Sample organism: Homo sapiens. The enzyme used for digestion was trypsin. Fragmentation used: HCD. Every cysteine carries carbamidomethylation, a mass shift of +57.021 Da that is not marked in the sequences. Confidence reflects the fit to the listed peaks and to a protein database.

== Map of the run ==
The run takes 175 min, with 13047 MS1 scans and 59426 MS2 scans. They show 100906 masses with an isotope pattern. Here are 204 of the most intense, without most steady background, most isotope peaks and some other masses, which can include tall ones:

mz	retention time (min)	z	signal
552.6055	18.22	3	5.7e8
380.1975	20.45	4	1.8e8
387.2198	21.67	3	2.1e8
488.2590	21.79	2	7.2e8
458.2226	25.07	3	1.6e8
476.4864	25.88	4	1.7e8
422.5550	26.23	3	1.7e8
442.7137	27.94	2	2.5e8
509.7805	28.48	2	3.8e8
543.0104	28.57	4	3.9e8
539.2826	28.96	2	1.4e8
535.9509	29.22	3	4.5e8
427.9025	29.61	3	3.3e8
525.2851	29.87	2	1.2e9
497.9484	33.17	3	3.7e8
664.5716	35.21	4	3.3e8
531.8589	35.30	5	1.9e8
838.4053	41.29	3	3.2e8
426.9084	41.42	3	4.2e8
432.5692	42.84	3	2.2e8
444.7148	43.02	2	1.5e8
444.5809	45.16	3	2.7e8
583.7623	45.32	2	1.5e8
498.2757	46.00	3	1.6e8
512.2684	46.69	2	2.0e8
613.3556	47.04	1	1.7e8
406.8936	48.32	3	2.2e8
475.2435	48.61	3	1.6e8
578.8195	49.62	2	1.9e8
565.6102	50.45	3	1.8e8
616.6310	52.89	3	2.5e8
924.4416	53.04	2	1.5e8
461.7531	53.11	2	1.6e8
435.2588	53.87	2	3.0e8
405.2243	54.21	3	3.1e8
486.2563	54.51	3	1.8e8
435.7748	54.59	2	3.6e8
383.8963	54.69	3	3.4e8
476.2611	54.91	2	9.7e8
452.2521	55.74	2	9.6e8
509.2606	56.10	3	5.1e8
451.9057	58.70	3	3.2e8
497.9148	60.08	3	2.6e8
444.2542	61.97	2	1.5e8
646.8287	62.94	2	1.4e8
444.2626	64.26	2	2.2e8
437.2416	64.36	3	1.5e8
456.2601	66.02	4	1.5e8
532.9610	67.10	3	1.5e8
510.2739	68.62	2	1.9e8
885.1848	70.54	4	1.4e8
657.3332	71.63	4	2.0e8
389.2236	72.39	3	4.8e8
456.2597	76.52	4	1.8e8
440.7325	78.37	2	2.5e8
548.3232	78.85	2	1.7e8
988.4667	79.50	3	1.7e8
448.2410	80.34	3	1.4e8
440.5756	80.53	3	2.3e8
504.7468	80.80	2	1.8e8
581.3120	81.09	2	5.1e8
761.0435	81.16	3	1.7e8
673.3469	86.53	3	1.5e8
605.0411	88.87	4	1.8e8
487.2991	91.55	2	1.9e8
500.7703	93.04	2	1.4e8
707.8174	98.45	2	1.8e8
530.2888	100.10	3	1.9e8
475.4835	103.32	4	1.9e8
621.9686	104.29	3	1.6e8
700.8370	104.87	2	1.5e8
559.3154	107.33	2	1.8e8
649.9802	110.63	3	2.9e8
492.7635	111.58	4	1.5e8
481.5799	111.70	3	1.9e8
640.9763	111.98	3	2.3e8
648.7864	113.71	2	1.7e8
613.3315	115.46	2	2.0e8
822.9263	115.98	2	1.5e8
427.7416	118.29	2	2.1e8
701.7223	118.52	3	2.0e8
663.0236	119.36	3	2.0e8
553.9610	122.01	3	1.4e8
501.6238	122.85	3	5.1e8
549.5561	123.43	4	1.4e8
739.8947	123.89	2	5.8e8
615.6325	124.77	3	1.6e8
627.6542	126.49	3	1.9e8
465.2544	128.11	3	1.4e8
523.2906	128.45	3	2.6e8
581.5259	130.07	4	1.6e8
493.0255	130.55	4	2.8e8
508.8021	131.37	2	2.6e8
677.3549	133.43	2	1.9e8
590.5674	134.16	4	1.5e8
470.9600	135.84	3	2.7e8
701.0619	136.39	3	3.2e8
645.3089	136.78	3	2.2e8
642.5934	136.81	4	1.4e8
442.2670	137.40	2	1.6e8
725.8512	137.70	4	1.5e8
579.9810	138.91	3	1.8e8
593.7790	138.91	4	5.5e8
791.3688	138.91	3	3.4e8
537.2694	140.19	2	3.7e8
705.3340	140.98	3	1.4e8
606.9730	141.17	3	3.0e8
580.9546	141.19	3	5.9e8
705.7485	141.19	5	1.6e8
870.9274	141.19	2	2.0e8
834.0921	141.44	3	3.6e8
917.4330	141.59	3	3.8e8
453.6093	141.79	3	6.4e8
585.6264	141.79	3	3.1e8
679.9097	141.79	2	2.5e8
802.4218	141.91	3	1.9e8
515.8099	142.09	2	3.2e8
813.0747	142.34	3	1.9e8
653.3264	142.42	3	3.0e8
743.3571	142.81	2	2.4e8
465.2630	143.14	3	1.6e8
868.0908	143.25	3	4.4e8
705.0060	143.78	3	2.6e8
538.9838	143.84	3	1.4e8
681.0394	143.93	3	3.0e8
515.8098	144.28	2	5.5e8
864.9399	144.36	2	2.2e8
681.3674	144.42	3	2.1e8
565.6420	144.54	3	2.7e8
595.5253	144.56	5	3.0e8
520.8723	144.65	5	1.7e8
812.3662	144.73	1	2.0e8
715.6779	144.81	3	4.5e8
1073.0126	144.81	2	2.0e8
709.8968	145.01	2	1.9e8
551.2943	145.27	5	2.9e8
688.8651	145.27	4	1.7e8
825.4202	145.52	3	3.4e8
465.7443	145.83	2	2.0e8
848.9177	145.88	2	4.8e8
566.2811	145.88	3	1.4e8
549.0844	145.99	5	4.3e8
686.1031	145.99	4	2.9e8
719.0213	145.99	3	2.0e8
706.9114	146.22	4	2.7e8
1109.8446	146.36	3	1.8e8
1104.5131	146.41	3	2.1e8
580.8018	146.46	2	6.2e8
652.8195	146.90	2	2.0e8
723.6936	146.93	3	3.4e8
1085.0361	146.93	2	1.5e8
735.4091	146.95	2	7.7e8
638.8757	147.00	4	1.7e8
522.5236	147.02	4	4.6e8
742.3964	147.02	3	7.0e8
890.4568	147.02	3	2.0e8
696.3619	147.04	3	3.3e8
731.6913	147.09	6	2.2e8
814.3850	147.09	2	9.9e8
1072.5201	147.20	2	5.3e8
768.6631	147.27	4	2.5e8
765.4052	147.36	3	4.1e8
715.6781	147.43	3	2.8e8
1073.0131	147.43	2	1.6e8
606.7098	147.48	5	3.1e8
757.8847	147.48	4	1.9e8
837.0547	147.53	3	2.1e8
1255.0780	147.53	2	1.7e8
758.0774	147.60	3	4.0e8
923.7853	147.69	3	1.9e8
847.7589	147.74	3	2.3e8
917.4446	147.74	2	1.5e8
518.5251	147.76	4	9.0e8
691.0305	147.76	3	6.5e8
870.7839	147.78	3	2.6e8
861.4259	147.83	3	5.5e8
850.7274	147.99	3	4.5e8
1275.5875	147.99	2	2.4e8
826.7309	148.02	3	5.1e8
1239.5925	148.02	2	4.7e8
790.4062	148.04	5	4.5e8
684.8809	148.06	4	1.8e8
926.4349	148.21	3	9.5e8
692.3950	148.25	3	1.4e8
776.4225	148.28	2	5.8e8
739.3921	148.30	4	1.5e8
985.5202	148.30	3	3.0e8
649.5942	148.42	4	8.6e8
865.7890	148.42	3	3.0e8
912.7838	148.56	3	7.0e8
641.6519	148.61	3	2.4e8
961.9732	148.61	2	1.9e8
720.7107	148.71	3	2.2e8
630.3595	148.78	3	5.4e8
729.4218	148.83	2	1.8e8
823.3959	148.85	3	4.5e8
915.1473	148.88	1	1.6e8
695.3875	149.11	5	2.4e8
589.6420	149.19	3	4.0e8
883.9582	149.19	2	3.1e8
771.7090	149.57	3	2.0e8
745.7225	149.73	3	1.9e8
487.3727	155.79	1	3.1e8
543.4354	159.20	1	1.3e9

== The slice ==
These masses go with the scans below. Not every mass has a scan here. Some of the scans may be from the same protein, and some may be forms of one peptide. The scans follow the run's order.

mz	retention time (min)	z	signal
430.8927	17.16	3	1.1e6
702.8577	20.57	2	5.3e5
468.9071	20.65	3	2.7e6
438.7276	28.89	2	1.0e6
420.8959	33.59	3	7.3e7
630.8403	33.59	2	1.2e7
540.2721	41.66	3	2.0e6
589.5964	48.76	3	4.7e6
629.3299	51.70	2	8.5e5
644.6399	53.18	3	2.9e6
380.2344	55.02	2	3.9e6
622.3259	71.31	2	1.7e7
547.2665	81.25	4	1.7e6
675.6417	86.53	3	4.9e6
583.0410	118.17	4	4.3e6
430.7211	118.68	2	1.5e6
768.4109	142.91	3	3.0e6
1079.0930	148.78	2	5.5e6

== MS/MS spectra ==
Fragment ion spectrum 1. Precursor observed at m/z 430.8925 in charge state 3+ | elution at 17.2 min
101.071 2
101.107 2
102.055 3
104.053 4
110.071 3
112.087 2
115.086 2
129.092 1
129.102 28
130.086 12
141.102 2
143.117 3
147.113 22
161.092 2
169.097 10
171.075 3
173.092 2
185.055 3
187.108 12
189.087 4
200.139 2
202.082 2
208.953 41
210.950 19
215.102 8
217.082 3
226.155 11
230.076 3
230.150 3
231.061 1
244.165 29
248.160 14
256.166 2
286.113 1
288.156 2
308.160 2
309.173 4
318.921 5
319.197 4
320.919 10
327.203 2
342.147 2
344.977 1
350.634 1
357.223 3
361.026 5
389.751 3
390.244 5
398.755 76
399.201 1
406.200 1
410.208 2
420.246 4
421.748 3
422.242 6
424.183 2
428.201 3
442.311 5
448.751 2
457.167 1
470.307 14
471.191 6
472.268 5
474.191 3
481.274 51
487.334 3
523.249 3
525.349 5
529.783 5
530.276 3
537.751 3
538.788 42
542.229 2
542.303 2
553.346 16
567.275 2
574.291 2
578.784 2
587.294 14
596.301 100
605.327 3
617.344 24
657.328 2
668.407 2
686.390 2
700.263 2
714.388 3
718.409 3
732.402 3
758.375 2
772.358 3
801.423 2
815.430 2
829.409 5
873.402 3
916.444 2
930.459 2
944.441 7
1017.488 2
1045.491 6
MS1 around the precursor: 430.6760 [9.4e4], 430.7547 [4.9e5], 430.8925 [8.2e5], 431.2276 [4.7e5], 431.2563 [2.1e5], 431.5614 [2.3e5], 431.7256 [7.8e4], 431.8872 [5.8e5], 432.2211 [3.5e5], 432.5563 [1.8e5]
Peak identities: 147.113 (y1+), 248.160 (y2+), 319.197 (y3+), 420.246 (y4+), 605.327 (y6+), 718.409 (y7+), 481.274 (y9++), 538.788 (y10++), 596.301 (y11++), 215.102 (b2+), 129.102 (y1-H2O+), 130.086 (y1-NH3+), 230.150 (y2-H2O+), 472.268 (y9-H2O++), 529.783 (y10-H2O++), 530.276 (y10-NH3++), 587.294 (y11-H2O++), 187.108 (a2+), 357.223 (int SRI), 474.191 (int DDSR), 101.071 (immonium Q), 101.107 (immonium K), 112.087 (immonium R-NH3)
Rank 1: VDDSRIGQTATK 0.99
From: Protein kinase C epsilon type (PRKCE, Q02156)

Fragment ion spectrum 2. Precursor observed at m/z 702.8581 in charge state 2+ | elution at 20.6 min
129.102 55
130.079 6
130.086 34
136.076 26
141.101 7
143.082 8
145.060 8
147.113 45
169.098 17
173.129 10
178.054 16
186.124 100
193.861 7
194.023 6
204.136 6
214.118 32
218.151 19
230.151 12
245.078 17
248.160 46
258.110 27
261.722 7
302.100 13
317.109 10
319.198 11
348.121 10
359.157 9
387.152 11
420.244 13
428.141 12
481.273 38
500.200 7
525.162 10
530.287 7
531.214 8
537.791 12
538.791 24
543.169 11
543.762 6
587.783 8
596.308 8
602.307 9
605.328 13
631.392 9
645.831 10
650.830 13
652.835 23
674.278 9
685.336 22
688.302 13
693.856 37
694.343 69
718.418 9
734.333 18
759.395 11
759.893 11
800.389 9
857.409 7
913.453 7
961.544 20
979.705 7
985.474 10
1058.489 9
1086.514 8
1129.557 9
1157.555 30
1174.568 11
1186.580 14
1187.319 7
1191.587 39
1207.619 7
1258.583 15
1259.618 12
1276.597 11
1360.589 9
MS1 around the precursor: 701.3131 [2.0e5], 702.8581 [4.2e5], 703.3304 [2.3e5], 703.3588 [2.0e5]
Compared with scan 1, this peptide measures about 114.05 Da heavier. Shared peaks include that scan's y2+, y3+, y4+, y6+, y7+, y9++, y10++ and y11++.
Peak identities: 147.113 (y1+), 248.160 (y2+), 319.198 (y3+), 420.244 (y4+), 605.328 (y6+), 718.418 (y7+), 961.544 (y9+), 481.273 (y9++), 538.791 (y10++), 1191.587 (y11+), 596.308 (y11++), 645.831 (y12++), 214.118 (b2+), 531.214 (b5+), 800.389 (b7+), 857.409 (b8+), 985.474 (b9+), 1086.514 (b10+), 543.762 (b10++), 1157.555 (b11+), 1258.583 (b12+), 129.102 (y1-H2O+), 130.086 (y1-NH3+), 230.151 (y2-H2O+), 530.287 (y5-H2O+), 1174.568 (y11-NH3+), 587.783 (y11-NH3++), 186.124 (a2+), 1129.557 (a11+), 693.856 (precursor-H2O++), 694.343 (precursor-NH3++)
Rank 1: NVDDSRIGQTATK 0.99
From: Protein kinase C epsilon type (PRKCE, Q02156)

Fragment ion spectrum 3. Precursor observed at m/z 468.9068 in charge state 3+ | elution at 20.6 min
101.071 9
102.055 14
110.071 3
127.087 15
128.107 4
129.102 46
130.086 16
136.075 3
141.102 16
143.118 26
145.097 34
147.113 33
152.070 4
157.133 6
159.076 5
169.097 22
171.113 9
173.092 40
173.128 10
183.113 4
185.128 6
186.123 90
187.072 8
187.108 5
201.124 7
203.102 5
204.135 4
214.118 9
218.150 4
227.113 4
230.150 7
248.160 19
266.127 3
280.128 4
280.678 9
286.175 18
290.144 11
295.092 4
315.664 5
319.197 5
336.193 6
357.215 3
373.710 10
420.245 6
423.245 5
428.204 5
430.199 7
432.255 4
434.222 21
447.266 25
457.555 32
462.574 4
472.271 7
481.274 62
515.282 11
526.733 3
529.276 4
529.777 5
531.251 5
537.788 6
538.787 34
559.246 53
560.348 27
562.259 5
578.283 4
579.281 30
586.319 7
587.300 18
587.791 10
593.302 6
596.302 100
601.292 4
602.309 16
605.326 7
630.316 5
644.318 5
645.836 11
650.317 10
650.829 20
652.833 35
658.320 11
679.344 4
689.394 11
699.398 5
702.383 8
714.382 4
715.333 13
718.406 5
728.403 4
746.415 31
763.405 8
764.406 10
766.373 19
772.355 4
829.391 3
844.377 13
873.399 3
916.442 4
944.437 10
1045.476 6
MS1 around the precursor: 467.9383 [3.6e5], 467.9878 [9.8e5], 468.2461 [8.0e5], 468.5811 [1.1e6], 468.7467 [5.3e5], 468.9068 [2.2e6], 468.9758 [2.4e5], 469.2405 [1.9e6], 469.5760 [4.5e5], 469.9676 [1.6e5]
Same neutral mass as scan 2, at another charge and at about the same time. Shared peaks include that scan's y3+, y4+, y6+, y7+, y9++, y10++, y11++ and y12++.
Peak identities: 147.113 (y1+), 248.160 (y2+), 319.197 (y3+), 420.245 (y4+), 605.326 (y6+), 718.406 (y7+), 481.274 (y9++), 538.787 (y10++), 596.302 (y11++), 645.836 (y12++), 214.118 (b2+), 579.281 (b11++), 129.102 (y1-H2O+), 130.086 (y1-NH3+), 230.150 (y2-H2O+), 472.271 (y9-H2O++), 529.777 (y10-H2O++), 587.300 (y11-H2O++), 587.791 (y11-NH3++), 186.123 (a2+), 101.071 (immonium Q)
Rank 1: NVDDSRIGQTATK 0.99
From: Protein kinase C epsilon type (PRKCE, Q02156)

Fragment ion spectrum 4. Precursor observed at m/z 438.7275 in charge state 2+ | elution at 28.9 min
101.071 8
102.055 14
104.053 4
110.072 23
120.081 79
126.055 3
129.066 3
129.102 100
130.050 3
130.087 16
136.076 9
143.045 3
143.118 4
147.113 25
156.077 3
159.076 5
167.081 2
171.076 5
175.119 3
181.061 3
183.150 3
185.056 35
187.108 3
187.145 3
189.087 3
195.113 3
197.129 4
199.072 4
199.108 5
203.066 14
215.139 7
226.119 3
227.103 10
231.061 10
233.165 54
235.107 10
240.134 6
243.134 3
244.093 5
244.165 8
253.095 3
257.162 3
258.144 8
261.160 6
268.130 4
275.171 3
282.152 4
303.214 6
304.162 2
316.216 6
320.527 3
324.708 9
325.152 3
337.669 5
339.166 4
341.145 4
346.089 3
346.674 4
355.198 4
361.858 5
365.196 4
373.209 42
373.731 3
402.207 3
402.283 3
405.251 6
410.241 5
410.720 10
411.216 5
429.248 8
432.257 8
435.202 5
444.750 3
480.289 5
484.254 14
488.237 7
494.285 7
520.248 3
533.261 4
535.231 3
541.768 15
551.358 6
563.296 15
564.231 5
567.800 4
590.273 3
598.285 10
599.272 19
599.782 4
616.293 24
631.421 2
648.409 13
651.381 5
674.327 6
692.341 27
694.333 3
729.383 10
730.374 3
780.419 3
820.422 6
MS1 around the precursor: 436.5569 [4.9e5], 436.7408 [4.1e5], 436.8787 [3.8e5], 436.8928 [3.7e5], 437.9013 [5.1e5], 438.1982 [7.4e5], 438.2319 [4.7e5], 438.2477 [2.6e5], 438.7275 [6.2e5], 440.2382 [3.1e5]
Peak identities: 147.113 (y1+), 373.209 (y3+), 488.237 (y4+), 616.293 (y5+), 729.383 (y6+), 365.196 (y6++), 261.160 (b2+), 129.102 (y1-H2O+), 130.087 (y1-NH3+), 258.144 (y2-H2O+), 355.198 (y3-H2O+), 598.285 (y5-H2O+), 599.272 (y5-NH3+), 233.165 (a2+), 341.145 (int QDP), 101.071 (immonium Q), 102.055 (immonium E), 120.081 (immonium F)
Rank 1: FIQDPEK 0.99
From: E3 ubiquitin-protein ligase UBR2 (UBR2, Q8IWV8)

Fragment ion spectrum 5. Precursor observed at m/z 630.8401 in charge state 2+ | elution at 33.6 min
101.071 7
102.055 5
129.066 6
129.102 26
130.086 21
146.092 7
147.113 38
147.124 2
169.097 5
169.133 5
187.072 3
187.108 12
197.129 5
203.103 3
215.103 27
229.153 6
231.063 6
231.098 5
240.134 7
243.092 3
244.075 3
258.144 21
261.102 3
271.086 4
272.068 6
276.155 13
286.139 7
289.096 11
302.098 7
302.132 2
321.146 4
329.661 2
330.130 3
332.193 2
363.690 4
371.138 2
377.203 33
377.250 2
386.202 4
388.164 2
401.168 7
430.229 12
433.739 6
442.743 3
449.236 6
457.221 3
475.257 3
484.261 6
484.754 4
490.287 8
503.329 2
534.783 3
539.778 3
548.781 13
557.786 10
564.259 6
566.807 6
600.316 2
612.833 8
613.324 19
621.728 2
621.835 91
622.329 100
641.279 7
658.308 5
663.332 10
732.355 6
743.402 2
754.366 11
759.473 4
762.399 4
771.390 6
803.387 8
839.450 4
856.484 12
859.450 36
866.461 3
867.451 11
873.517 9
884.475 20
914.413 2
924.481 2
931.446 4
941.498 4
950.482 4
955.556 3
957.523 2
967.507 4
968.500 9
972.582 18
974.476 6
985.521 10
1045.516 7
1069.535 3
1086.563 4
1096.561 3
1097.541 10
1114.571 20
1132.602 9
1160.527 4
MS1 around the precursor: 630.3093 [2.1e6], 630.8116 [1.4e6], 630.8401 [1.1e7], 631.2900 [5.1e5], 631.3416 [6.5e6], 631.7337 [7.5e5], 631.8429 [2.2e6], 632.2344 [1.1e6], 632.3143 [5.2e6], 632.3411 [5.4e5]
Peak identities: 147.113 (y1+), 276.155 (y2+), 377.203 (y3+), 490.287 (y4+), 759.473 (y6+), 873.517 (y7+), 972.582 (y8+), 1132.602 (y9+), 566.807 (y9++), 289.096 (b2+), 388.164 (b3+), 658.308 (b5+), 329.661 (b5++), 771.390 (b6+), 386.202 (b6++), 884.475 (b7+), 442.743 (b7++), 985.521 (b8+), 1114.571 (b9+), 557.786 (b9++), 129.102 (y1-H2O+), 130.086 (y1-NH3+), 258.144 (y2-H2O+), 856.484 (y7-NH3+), 955.556 (y8-NH3+), 271.086 (b2-H2O+), 272.068 (b2-NH3+), 371.138 (b3-NH3+), 641.279 (b5-NH3+), 321.146 (b5-NH3++), 754.366 (b6-NH3+), 866.461 (b7-H2O+), 867.451 (b7-NH3+), 433.739 (b7-H2O++), 967.507 (b8-H2O+), 968.500 (b8-NH3+), 484.261 (b8-H2O++), 484.754 (b8-NH3++), 1096.561 (b9-H2O+), 1097.541 (b9-NH3+), 548.781 (b9-H2O++), 101.071 (a1+), 261.102 (a2+), 743.402 (a6+), 957.523 (a8+), 621.835 (precursor-H2O++), 622.329 (precursor-NH3++), 203.103 (int TE-CO), 231.098 (int TE), 102.055 (immonium E)
Rank 1: QCVNRIITEK 0.99
From: Succinyl-CoA:3-ketoacid coenzyme A transferase 1, mitochondrial (OXCT1, P55809)
Likely also present: DDVQAAEAEANK, charge 2, m/z 630.79; its peaks: 231.063 (b2+), 330.130 (b3+), 332.193 (y3+), 732.355 (y7+), 803.387 (y8+), 931.446 (y9+)

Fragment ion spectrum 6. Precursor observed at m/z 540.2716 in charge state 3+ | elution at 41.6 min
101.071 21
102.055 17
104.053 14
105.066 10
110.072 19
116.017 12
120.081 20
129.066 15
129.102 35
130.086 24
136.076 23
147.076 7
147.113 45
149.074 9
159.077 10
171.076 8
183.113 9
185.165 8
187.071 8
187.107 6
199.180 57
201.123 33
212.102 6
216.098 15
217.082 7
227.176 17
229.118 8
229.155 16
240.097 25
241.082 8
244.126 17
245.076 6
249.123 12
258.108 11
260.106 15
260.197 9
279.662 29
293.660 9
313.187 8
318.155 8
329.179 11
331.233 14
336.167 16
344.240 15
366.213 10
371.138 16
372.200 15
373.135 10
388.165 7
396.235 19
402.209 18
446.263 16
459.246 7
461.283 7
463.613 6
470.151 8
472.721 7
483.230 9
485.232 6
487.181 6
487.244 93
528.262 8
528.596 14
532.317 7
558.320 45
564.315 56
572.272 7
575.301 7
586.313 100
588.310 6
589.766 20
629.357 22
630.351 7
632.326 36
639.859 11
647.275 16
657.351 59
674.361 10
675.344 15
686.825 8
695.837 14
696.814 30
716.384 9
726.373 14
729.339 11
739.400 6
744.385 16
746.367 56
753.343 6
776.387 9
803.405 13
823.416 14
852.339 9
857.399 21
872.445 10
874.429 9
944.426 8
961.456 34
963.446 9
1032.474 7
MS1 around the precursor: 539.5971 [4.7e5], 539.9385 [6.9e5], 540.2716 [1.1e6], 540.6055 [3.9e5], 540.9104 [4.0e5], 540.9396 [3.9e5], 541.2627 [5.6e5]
Peak identities: 147.113 (y1+), 260.197 (y2+), 331.233 (y3+), 446.263 (y4+), 575.301 (y5+), 632.326 (y6+), 746.367 (y7+), 874.429 (y8+), 961.456 (y9+), 487.244 (b4+), 244.126 (b4++), 586.313 (b5+), 293.660 (b5++), 657.351 (b6+), 329.179 (b6++), 744.385 (b7+), 872.445 (b8+), 129.102 (y1-H2O+), 130.086 (y1-NH3+), 729.339 (y7-NH3+), 857.399 (y8-NH3+), 944.426 (y9-NH3+), 472.721 (y9-NH3++), 726.373 (b7-H2O+), 485.232 (b9-NH3++), 459.246 (a4+), 558.320 (a5+), 629.357 (a6+), 716.384 (a7+), 373.135 (int GEDA), 388.165 (int GCVA), 101.071 (immonium Q), 102.055 (immonium E)
Rank 1: RLGCVASQNGEDAIK as its M+1 isotope 0.99
From: Protein kinase C epsilon type (PRKCE, Q02156)

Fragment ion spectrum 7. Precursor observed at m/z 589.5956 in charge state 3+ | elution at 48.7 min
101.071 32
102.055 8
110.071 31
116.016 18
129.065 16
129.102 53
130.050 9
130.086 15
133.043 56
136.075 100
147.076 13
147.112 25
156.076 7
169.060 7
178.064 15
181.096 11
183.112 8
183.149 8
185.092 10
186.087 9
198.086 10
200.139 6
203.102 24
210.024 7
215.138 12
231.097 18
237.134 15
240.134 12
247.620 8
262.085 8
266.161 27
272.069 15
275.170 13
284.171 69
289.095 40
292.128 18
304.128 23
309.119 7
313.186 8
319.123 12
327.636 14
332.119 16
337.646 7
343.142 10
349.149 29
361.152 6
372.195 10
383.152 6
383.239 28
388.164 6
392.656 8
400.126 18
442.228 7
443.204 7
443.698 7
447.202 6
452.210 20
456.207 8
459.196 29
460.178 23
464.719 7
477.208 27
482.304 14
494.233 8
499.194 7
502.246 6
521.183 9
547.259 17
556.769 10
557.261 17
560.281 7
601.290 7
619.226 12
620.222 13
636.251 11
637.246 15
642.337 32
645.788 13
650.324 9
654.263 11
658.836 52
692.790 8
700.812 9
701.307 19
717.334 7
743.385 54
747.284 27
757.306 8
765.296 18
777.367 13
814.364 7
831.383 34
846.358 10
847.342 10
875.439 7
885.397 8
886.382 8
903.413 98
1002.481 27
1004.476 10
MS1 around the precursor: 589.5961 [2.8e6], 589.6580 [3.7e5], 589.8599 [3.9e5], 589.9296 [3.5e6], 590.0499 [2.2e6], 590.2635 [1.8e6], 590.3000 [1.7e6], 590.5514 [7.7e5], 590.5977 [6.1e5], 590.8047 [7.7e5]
Peak identities: 147.112 (y1+), 284.171 (y2+), 383.239 (y3+), 482.304 (y4+), 642.337 (y5+), 743.385 (y6+), 372.195 (y6++), 903.413 (y7+), 452.210 (y7++), 1002.481 (y8+), 645.788 (y10++), 186.087 (b2+), 349.149 (b3+), 477.208 (b4+), 765.296 (b6+), 129.102 (y1-H2O+), 130.086 (y1-NH3+), 266.161 (y2-H2O+), 885.397 (y7-H2O+), 886.382 (y7-NH3+), 443.204 (y7-H2O++), 443.698 (y7-NH3++), 556.769 (y9-H2O++), 557.261 (y9-NH3++), 700.812 (y11-H2O++), 701.307 (y11-NH3++), 169.060 (b2-NH3+), 332.119 (b3-NH3+), 459.196 (b4-H2O+), 460.178 (b4-NH3+), 619.226 (b5-H2O+), 747.284 (b6-H2O+), 846.358 (b7-H2O+), 847.342 (b7-NH3+), 101.071 (a1+), 237.134 (int VH), 262.085 (int CT), 289.095 (int QC), 292.128 (int YQ), 343.142 (int VCT-H2O), 361.152 (int VCT), 388.164 (int CQV), 521.183 (int VCTC), 110.071 (immonium H), 133.043 (immonium C(cam)), 136.075 (immonium Y)
Rank 1: QGYQCQVCTCVVHK 0.99
From: Protein kinase C epsilon type (PRKCE, Q02156) (or a close relative)

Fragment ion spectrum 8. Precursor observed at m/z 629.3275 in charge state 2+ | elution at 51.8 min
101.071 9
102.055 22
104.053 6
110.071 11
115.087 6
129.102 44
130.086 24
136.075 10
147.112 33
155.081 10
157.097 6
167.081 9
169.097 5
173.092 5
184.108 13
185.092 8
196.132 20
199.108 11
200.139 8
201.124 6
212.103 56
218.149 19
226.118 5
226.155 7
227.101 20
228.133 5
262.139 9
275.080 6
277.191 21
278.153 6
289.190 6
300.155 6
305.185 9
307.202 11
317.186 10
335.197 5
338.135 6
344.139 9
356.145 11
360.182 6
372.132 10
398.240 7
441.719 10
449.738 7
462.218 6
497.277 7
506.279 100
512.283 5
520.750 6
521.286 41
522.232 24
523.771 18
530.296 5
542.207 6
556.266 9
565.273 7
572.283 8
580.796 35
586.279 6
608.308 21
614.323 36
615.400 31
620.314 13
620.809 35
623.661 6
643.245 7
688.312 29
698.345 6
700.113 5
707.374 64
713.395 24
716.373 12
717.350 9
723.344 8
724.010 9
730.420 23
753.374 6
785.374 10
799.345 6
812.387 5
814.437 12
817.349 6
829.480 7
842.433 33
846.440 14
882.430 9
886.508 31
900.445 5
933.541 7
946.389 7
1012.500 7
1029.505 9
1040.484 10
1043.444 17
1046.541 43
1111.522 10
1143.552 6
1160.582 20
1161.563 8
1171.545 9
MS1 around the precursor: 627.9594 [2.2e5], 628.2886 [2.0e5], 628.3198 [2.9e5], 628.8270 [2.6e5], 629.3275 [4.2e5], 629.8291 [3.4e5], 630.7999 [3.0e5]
Peak identities: 147.112 (y1+), 218.149 (y2+), 615.400 (y6+), 730.420 (y7+), 829.480 (y8+), 886.508 (y9+), 1046.541 (y10+), 523.771 (y10++), 1160.582 (y11+), 580.796 (y11++), 212.103 (b2+), 372.132 (b3+), 643.245 (b6+), 1040.484 (b10+), 520.750 (b10++), 1111.522 (b11+), 556.266 (b11++), 129.102 (y1-H2O+), 130.086 (y1-NH3+), 200.139 (y2-H2O+), 201.124 (y2-NH3+), 713.395 (y7-NH3+), 1029.505 (y10-NH3+), 1143.552 (y11-NH3+), 572.283 (y11-NH3++), 184.108 (a2+), 344.139 (a3+), 1012.500 (a10+), 620.314 (precursor-H2O++), 620.809 (precursor-NH3++)
Rank 1: PNCGVDARGIAK 0.90
From: Protein kinase C epsilon type (PRKCE, Q02156)

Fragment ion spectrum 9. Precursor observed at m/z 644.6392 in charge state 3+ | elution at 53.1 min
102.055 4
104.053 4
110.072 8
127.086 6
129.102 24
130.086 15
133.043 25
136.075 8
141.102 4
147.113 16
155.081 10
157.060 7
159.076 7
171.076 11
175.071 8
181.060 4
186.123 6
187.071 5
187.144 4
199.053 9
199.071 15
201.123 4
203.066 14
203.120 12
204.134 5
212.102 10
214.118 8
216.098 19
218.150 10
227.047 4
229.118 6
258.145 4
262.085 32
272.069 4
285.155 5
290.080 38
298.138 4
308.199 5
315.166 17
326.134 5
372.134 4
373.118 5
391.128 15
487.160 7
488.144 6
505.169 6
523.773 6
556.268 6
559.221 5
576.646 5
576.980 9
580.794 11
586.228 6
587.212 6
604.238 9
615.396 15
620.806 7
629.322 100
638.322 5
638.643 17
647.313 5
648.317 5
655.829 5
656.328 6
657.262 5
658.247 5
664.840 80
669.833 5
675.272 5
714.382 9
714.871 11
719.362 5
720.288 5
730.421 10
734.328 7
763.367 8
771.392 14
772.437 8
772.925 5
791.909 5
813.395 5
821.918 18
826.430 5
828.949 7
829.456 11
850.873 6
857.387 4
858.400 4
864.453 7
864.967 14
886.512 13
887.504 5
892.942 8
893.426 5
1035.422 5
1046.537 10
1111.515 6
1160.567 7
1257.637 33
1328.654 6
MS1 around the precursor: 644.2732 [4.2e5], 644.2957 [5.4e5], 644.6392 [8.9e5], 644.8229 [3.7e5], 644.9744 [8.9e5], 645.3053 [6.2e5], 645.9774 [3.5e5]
Against scan 8, this peptide measures about 674.26 Da heavier. Recurring here: scan 8's y1+, y2+, y6+, y7+, y9+, y10+, y10++ and y11++.
Peak identities: 147.113 (y1+), 218.150 (y2+), 615.396 (y6+), 308.199 (y6++), 730.421 (y7+), 886.512 (y9+), 1046.537 (y10+), 523.773 (y10++), 580.794 (y11++), 1257.637 (y12+), 629.322 (y12++), 664.840 (y13++), 714.382 (y14++), 771.392 (y15++), 821.918 (y16++), 290.080 (b2+), 391.128 (b3+), 505.169 (b4+), 604.238 (b5+), 675.272 (b6+), 129.102 (y1-H2O+), 130.086 (y1-NH3+), 201.123 (y2-NH3+), 620.806 (y12-NH3++), 655.829 (y13-H2O++), 656.328 (y13-NH3++), 272.069 (b2-H2O+), 373.118 (b3-H2O+), 487.160 (b4-H2O+), 488.144 (b4-NH3+), 586.228 (b5-H2O+), 587.212 (b5-NH3+), 657.262 (b6-H2O+), 658.247 (b6-NH3+), 133.043 (a1+), 262.085 (a2+), 638.643 (precursor-H2O+++), 159.076 (int DA-CO), 186.123 (int NV-CO), 187.071 (int DA), 212.102 (int PN), 214.118 (int NV), 216.098 (int TN), 285.155 (int NVA), 315.166 (int TNV), 372.134 (int PNC), 102.055 (immonium E)
Rank 1: CETNVAPNCGVDARGIAK 0.99
From: Protein kinase C epsilon type (PRKCE, Q02156)

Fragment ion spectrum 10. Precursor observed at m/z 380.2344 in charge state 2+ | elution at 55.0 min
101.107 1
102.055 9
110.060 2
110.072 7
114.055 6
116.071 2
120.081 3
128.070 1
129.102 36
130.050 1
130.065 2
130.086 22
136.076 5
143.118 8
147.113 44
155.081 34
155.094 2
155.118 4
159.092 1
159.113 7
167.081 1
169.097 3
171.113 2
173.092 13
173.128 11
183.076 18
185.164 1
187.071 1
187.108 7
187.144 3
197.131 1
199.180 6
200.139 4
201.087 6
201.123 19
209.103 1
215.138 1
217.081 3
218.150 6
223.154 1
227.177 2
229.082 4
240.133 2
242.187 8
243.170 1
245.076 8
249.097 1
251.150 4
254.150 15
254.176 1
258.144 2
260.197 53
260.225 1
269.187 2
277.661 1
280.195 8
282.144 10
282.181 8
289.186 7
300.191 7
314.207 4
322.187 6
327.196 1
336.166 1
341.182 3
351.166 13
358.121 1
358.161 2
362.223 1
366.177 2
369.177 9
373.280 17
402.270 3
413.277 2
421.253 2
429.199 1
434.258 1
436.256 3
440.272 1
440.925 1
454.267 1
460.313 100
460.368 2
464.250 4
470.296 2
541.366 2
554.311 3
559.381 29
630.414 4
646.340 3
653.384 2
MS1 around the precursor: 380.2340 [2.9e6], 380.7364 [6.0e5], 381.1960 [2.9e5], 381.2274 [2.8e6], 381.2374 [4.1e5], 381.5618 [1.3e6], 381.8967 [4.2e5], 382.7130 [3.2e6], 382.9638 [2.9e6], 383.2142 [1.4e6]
Peak identities: 147.113 (y1+), 260.197 (y2+), 373.280 (y3+), 460.313 (y4+), 559.381 (y5+), 280.195 (y5++), 630.414 (y6+), 201.087 (b2+), 129.102 (y1-H2O+), 130.086 (y1-NH3+), 242.187 (y2-H2O+), 243.170 (y2-NH3+), 541.366 (y5-H2O+), 183.076 (b2-H2O+), 282.144 (b3-H2O+), 369.177 (b4-H2O+), 102.055 (a1+), 173.092 (a2+), 143.118 (int AV-CO), 159.113 (int VS-CO), 169.097 (int VS-H2O), 171.113 (int AV), 173.128 (int SI-CO), 187.108 (int VS), 199.180 (int IL-CO), 201.123 (int SI), 227.177 (int IL), 240.133 (int AVS-H2O), 258.144 (int AVS), 282.181 (int VSI-H2O), 300.191 (int VSI), 314.207 (int SIL), 413.277 (int VSIL), 101.107 (immonium K)
Rank 1: EAVSILK 0.99
From: Protein kinase C epsilon type (PRKCE, Q02156) (or a close relative)

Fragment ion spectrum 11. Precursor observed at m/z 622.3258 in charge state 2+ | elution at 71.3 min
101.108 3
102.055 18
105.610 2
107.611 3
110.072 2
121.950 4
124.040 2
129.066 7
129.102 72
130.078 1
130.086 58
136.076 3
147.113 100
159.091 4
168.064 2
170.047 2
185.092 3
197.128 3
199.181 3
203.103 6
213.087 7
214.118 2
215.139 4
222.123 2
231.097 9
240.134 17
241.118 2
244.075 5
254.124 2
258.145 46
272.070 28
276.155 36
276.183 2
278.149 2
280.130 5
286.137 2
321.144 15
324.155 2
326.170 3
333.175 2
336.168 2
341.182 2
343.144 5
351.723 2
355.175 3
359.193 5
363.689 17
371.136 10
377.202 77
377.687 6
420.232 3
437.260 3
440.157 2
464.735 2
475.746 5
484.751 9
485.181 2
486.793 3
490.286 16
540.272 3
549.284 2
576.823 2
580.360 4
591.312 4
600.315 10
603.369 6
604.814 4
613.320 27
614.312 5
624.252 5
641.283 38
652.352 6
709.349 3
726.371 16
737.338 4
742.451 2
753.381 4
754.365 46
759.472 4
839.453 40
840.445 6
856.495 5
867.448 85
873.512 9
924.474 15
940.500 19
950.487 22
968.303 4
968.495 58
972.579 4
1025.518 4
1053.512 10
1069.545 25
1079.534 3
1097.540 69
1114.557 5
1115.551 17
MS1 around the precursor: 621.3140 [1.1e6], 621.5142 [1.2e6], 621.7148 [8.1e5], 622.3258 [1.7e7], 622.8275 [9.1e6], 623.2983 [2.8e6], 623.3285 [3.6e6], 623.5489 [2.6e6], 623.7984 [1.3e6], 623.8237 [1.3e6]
Against scan 5, this peptide measures about 17.03 Da lighter. Recurring here: scan 5's y1+, y2+, y3+, y4+, y6+, y7+ and y8+. Shifted by that mass, divided by the ion's charge: that scan's b2+ to 272.070, b3+ to 371.136, b5+ to 641.283, b5++ to 321.144, b6+ to 754.365.
Peak identities: 147.113 (y1+), 276.155 (y2+), 377.202 (y3+), 490.286 (y4+), 603.369 (y5+), 759.472 (y6+), 873.512 (y7+), 437.260 (y7++), 972.579 (y8+), 486.793 (y8++), 272.070 (b2+), 371.136 (b3+), 485.181 (b4+), 641.283 (b5+), 321.144 (b5++), 754.365 (b6+), 377.687 (b6++), 867.448 (b7+), 968.495 (b8+), 484.751 (b8++), 1097.540 (b9+), 129.102 (y1-H2O+), 130.086 (y1-NH3+), 258.145 (y2-H2O+), 359.193 (y3-H2O+), 742.451 (y6-NH3+), 856.495 (y7-NH3+), 624.252 (b5-NH3+), 737.338 (b6-NH3+), 950.487 (b8-H2O+), 475.746 (b8-H2O++), 1079.534 (b9-H2O+), 540.272 (b9-H2O++), 244.075 (a2+), 343.144 (a3+), 726.371 (a6+), 839.453 (a7+), 940.500 (a8+), 1069.545 (a9+), 613.320 (precursor-H2O++), 197.128 (int IT-H2O), 203.103 (int TE-CO), 213.087 (int TE-H2O), 214.118 (int VN), 215.139 (int IT), 231.097 (int TE), 101.108 (immonium K), 102.055 (immonium E)
Rank 1: [-17.0265]-QCVNRIITEK 0.99
From: Succinyl-CoA:3-ketoacid coenzyme A transferase 1, mitochondrial (OXCT1, P55809)

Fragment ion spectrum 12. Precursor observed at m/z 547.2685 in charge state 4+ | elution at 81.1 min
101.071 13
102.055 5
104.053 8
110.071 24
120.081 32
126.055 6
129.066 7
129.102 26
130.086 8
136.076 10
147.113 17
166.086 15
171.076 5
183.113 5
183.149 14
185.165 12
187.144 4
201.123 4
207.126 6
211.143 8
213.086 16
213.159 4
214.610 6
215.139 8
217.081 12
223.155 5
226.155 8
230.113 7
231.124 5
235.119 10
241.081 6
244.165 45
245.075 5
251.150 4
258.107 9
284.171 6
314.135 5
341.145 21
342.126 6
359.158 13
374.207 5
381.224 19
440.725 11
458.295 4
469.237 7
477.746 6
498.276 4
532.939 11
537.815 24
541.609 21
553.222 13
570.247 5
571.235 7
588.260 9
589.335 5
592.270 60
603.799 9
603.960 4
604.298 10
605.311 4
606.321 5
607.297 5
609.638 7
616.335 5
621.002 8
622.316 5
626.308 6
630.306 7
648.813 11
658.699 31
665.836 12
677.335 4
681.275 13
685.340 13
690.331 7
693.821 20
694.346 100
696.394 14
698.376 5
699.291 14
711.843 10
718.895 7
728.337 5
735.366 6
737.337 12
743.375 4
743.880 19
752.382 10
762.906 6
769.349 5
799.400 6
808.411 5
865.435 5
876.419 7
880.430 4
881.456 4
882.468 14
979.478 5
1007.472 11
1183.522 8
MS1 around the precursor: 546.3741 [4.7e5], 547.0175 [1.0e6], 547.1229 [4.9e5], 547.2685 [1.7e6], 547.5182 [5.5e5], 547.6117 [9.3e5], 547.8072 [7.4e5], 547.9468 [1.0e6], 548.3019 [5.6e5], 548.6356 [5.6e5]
Peak identities: 147.113 (y1+), 284.171 (y2+), 381.224 (y3+), 626.308 (y5+), 622.316 (y10++), 665.836 (y11++), 694.346 (y12++), 743.880 (y13++), 865.435 (y15++), 609.638 (y16+++), 258.107 (b2+), 359.158 (b3+), 571.235 (b5+), 699.291 (b6+), 129.102 (y1-H2O+), 130.086 (y1-NH3+), 685.340 (y12-H2O++), 735.366 (y13-NH3++), 799.400 (y14-NH3++), 241.081 (b2-NH3+), 341.145 (b3-H2O+), 342.126 (b3-NH3+), 553.222 (b5-H2O+), 681.275 (b6-H2O+), 101.071 (a1+), 230.113 (a2+), 314.135 (int TPD), 102.055 (immonium E), 104.053 (immonium M), 110.071 (immonium H), 120.081 (immonium F)
Rank 1: QETPDQVGSQRFSVNMPHK as its M+1 isotope 0.99
From: Protein kinase C epsilon type (PRKCE, Q02156)

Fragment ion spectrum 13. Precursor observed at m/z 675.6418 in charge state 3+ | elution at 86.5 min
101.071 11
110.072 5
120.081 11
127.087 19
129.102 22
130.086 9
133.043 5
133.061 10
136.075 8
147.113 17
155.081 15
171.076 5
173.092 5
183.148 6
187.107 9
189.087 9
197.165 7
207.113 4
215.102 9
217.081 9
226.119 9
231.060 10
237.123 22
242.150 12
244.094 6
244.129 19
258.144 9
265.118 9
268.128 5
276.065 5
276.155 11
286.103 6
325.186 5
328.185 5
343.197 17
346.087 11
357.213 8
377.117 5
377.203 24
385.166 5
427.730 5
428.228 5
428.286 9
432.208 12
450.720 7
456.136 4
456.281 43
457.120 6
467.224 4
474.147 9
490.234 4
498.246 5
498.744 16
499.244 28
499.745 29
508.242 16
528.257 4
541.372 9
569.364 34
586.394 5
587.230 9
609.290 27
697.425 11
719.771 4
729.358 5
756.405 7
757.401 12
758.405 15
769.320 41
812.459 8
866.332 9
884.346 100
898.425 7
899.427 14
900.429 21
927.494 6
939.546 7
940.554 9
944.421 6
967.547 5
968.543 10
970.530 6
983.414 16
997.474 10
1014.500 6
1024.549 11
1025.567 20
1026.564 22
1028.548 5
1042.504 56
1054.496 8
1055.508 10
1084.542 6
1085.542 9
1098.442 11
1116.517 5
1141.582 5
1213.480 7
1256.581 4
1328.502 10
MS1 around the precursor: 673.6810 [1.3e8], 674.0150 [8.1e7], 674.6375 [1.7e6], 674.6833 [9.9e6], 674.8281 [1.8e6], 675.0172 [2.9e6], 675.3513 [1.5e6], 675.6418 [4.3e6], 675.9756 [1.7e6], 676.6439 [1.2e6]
Peak identities: 147.113 (y1+), 276.155 (y2+), 377.203 (y3+), 508.242 (y4+), 609.290 (y5+), 769.320 (y6+), 385.166 (y6++), 884.346 (y7+), 983.414 (y8+), 1098.442 (y9+), 1213.480 (y10+), 1328.502 (y11+), 244.129 (b2+), 343.197 (b3+), 456.281 (b4+), 569.364 (b5+), 697.425 (b6+), 1042.504 (b9+), 1141.582 (b10+), 129.102 (y1-H2O+), 130.086 (y1-NH3+), 258.144 (y2-H2O+), 490.234 (y4-H2O+), 866.332 (y7-H2O+), 719.771 (y12-H2O++), 226.119 (b2-H2O+), 325.186 (b3-H2O+), 428.286 (a4+), 541.372 (a5+), 187.107 (int DV-CO), 215.102 (int DV), 231.060 (int DD), 242.150 (int LQ), 244.094 (int QD), 276.065 (int DC), 328.185 (int DVI), 346.087 (int DDD), 474.147 (int QDDD), 101.071 (immonium Q), 133.043 (immonium C(cam))
Rank 1: KDVILQDDDVDCTMTEK 0.99
From: Protein kinase C epsilon type (PRKCE, Q02156)

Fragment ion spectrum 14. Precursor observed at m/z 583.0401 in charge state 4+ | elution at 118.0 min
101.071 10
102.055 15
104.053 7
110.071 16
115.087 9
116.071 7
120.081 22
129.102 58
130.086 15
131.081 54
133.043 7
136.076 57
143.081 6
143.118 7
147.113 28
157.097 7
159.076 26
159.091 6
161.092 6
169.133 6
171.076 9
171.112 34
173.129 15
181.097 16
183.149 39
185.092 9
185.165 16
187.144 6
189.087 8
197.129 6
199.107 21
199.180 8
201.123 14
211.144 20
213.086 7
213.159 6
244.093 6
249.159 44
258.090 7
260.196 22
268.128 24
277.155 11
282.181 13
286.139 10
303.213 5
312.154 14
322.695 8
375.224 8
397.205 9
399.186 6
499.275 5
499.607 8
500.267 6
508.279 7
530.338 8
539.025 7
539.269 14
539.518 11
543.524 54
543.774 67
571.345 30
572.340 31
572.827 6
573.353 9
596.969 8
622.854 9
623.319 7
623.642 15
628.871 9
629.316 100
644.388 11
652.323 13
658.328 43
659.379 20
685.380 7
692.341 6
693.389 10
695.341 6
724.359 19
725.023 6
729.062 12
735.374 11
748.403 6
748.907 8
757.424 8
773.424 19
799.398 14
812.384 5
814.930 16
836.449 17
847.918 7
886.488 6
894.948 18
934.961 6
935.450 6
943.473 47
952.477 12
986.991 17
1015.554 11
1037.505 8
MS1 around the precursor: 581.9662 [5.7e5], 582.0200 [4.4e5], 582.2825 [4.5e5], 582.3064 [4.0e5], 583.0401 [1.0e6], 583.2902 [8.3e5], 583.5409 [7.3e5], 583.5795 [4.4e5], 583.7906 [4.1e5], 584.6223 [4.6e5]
Peak identities: 147.113 (y1+), 303.213 (y2+), 530.338 (y4+), 644.388 (y5+), 322.695 (y5++), 773.424 (y6+), 1015.554 (y8+), 508.279 (y8++), 628.871 (y10++), 693.389 (y11++), 757.424 (y12++), 814.930 (y13++), 894.948 (y14++), 596.969 (y14+++), 943.473 (y15++), 629.316 (y15+++), 986.991 (y16++), 658.328 (y16+++), 1037.505 (y17++), 724.359 (y18+++), 543.524 (y18++++), 159.076 (b2+), 129.102 (y1-H2O+), 130.086 (y1-NH3+), 499.275 (y8-H2O++), 748.403 (y12-H2O++), 748.907 (y12-NH3++), 934.961 (y15-NH3++), 131.081 (a2+), 268.128 (int PTS-H2O), 286.139 (int PTS), 500.267 (int EIKE), 101.071 (immonium Q), 102.055 (immonium E), 133.043 (immonium C(cam)), 543.774 (y18++++ isotope)
Rank 1: SAPTSPCDQEIKELENNIRK 0.99
From: Protein kinase C epsilon type (PRKCE, Q02156)

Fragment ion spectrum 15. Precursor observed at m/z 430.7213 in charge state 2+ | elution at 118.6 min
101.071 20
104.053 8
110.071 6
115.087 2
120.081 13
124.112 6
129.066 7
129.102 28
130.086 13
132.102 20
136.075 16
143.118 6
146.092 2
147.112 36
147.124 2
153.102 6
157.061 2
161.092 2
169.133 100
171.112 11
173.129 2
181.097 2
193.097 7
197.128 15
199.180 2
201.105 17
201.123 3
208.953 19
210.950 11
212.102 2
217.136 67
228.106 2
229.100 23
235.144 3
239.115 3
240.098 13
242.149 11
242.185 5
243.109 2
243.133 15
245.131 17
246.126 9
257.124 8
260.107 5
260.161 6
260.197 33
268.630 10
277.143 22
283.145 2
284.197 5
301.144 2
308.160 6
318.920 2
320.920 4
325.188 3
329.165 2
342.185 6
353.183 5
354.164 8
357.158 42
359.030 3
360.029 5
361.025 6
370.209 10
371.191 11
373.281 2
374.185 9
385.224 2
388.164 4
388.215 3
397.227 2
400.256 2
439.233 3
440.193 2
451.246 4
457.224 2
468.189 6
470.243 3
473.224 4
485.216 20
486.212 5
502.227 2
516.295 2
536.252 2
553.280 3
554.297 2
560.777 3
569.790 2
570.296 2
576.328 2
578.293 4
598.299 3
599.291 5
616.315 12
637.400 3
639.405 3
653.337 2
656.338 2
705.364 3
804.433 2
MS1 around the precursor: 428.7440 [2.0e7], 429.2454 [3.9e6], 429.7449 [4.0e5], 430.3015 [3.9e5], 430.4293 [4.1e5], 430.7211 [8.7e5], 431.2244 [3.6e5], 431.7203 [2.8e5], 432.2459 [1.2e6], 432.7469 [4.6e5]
Peak identities: 132.102 (y1+), 260.161 (y2+), 388.215 (y3+), 616.315 (y5+), 245.131 (b2+), 342.185 (b3+), 473.224 (b4+), 242.149 (y2-H2O+), 243.133 (y2-NH3+), 370.209 (y3-H2O+), 371.191 (y3-NH3+), 502.227 (y4-NH3+), 599.291 (y5-NH3+), 217.136 (a2+), 101.071 (immonium Q), 104.053 (immonium M)
Rank 1: LMPMQQI 0.60
From: Succinyl-CoA:3-ketoacid coenzyme A transferase 1, mitochondrial (OXCT1, P55809), if the peptide is right

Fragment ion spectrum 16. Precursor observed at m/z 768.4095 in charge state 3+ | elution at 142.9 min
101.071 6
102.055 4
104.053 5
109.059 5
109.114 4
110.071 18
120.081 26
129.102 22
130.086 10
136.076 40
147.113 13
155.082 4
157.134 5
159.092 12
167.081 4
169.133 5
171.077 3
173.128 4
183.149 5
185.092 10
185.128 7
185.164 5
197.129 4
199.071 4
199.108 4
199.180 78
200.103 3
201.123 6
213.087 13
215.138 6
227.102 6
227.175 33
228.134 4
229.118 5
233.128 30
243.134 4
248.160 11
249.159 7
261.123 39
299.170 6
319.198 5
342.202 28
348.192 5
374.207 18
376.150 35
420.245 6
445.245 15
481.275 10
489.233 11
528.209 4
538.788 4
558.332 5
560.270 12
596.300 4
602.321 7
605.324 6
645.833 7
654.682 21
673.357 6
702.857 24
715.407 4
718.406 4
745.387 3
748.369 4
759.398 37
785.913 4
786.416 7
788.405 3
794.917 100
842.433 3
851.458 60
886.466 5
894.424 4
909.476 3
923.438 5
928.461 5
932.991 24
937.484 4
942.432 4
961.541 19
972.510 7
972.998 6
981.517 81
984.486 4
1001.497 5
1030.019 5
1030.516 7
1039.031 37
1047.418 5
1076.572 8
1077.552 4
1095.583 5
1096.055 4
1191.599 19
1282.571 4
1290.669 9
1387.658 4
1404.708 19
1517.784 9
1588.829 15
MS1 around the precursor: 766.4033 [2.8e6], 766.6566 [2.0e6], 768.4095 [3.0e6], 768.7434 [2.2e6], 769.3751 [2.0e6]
Against scan 2, this peptide measures about 898.51 Da heavier. The peaks in common include scan 2's y6+, y7+, y9+, y9++, y10++, y11+, y11++ and y12++.
Peak identities: 147.113 (y1+), 248.160 (y2+), 319.198 (y3+), 420.245 (y4+), 605.324 (y6+), 718.406 (y7+), 961.541 (y9+), 481.275 (y9++), 1076.572 (y10+), 538.788 (y10++), 1191.599 (y11+), 596.300 (y11++), 1290.669 (y12+), 645.833 (y12++), 1404.708 (y13+), 702.857 (y13++), 1517.784 (y14+), 759.398 (y14++), 1588.829 (y15+), 794.917 (y15++), 851.458 (y16++), 932.991 (y17++), 981.517 (y18++), 654.682 (y18+++), 1039.031 (y19++), 1095.583 (y20++), 227.175 (b2+), 342.202 (b3+), 602.321 (b5+), 715.407 (b6+), 129.102 (y1-H2O+), 130.086 (y1-NH3+), 785.913 (y15-H2O++), 972.510 (y18-H2O++), 972.998 (y18-NH3++), 1030.019 (y19-H2O++), 1030.516 (y19-NH3++), 199.180 (a2+), 157.134 (int IA-CO), 185.092 (int DP-CO), 185.128 (int IA), 201.123 (int LD-CO), 213.087 (int DP), 228.134 (int LN), 229.118 (int LD), 233.128 (int PY-CO), 261.123 (int PY), 299.170 (int ALN), 348.192 (int YIA), 374.207 (int PYI), 376.150 (int DPY), 445.245 (int PYIA), 489.233 (int LDPY), 558.332 (int PYIAL), 101.071 (immonium Q), 136.076 (immonium Y), 786.416 (y15-H2O++ isotope)
Rank 1: LLDPYIALNVDDSRIGQTATK 0.99
From: Protein kinase C epsilon type (PRKCE, Q02156)

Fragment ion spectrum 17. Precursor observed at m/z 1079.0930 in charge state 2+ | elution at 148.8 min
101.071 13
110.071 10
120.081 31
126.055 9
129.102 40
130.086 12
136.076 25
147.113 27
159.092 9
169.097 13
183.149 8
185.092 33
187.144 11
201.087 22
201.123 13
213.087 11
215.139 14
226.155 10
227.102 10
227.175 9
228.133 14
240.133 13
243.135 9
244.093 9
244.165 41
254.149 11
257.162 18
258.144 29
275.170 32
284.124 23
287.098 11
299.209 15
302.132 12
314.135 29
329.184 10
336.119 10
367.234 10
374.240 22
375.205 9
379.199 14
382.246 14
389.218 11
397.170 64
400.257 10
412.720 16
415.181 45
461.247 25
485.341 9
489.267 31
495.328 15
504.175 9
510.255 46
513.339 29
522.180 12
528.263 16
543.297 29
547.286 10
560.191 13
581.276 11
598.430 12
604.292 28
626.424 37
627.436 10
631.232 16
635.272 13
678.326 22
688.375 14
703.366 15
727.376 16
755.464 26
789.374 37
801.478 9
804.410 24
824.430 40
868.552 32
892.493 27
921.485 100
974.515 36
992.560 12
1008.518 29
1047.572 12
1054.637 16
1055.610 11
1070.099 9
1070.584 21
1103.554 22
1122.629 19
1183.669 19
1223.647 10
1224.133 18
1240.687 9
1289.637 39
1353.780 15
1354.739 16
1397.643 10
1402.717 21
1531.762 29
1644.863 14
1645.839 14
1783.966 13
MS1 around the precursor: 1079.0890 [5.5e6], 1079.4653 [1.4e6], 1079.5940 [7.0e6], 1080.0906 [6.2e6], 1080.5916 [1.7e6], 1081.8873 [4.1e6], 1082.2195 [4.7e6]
Peak identities: 147.113 (y1+), 275.170 (y2+), 374.240 (y3+), 489.267 (y4+), 604.292 (y5+), 703.366 (y6+), 804.410 (y7+), 974.515 (y9+), 1103.554 (y10+), 1289.637 (y11+), 1402.717 (y12+), 1531.762 (y13+), 1644.863 (y14+), 299.209 (b3+), 400.257 (b4+), 513.339 (b5+), 626.424 (b6+), 755.464 (b7+), 868.552 (b8+), 1054.637 (b9+), 1183.669 (b10+), 1240.687 (b11+), 1353.780 (b12+), 1783.966 (b16+), 892.493 (b16++), 129.102 (y1-H2O+), 130.086 (y1-NH3+), 257.162 (y2-H2O+), 258.144 (y2-NH3+), 921.485 (y16-NH3++), 169.097 (b2-NH3+), 382.246 (b4-H2O+), 495.328 (b5-H2O+), 1223.647 (b11-NH3+), 485.341 (a5+), 598.430 (a6+), 1070.099 (precursor-H2O++), 1070.584 (precursor-NH3++), 187.144 (int LT-CO), 201.123 (int TV), 215.139 (int LT), 227.175 (int LI), 228.133 (int VQ), 243.135 (int IE), 101.071 (immonium Q), 159.092 (immonium W)
Rank 1: KGLTLIELWEGLTVDDVQK 0.99
From: Succinyl-CoA:3-ketoacid coenzyme A transferase 1, mitochondrial (OXCT1, P55809)

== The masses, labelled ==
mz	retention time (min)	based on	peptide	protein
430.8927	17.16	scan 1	VDDSRIGQTATK	PRKCE
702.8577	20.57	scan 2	NVDDSRIGQTATK	PRKCE
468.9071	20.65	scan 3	NVDDSRIGQTATK	PRKCE
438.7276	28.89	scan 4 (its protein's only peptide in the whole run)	FIQDPEK	UBR2 (rests on one peptide)
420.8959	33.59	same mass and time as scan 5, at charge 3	QCVNRIITEK	OXCT1
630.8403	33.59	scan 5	QCVNRIITEK	OXCT1
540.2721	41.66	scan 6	RLGCVASQNGEDAIK as its M+1 isotope	PRKCE
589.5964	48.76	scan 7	QGYQCQVCTCVVHK	PRKCE (or a close relative)
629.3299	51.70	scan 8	PNCGVDARGIAK	PRKCE
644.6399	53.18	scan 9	CETNVAPNCGVDARGIAK	PRKCE
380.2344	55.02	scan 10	EAVSILK	PRKCE (or a close relative)
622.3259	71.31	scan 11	[-17.0265]-QCVNRIITEK	OXCT1
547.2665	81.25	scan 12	QETPDQVGSQRFSVNMPHK as its M+1 isotope	PRKCE
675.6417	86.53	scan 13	KDVILQDDDVDCTMTEK	PRKCE
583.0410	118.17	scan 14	SAPTSPCDQEIKELENNIRK	PRKCE
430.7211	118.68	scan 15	LMPMQQI (uncertain)	OXCT1, if the peptide is right
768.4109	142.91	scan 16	LLDPYIALNVDDSRIGQTATK	PRKCE
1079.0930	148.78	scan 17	KGLTLIELWEGLTVDDVQK	OXCT1

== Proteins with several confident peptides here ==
- Scans 1, 2, 3, 6, 7, 8, 9, 10, 12, 13, 14 and 16: 11 peptides of Protein kinase C epsilon type (PRKCE, Q02156). These scans cover residues 37-57, 197-210, 226-244, 284-301, 346-365, 441-457, 633-639 and 649-663 of its 737 residues. 2 of the peptides could also come from a close relative.
- Scans 5, 11 and 17: 2 peptides of Succinyl-CoA:3-ketoacid coenzyme A transferase 1, mitochondrial (OXCT1, P55809). These scans cover residues 464-473 and 482-500 of its 520 residues. Scan 15 may belong here too.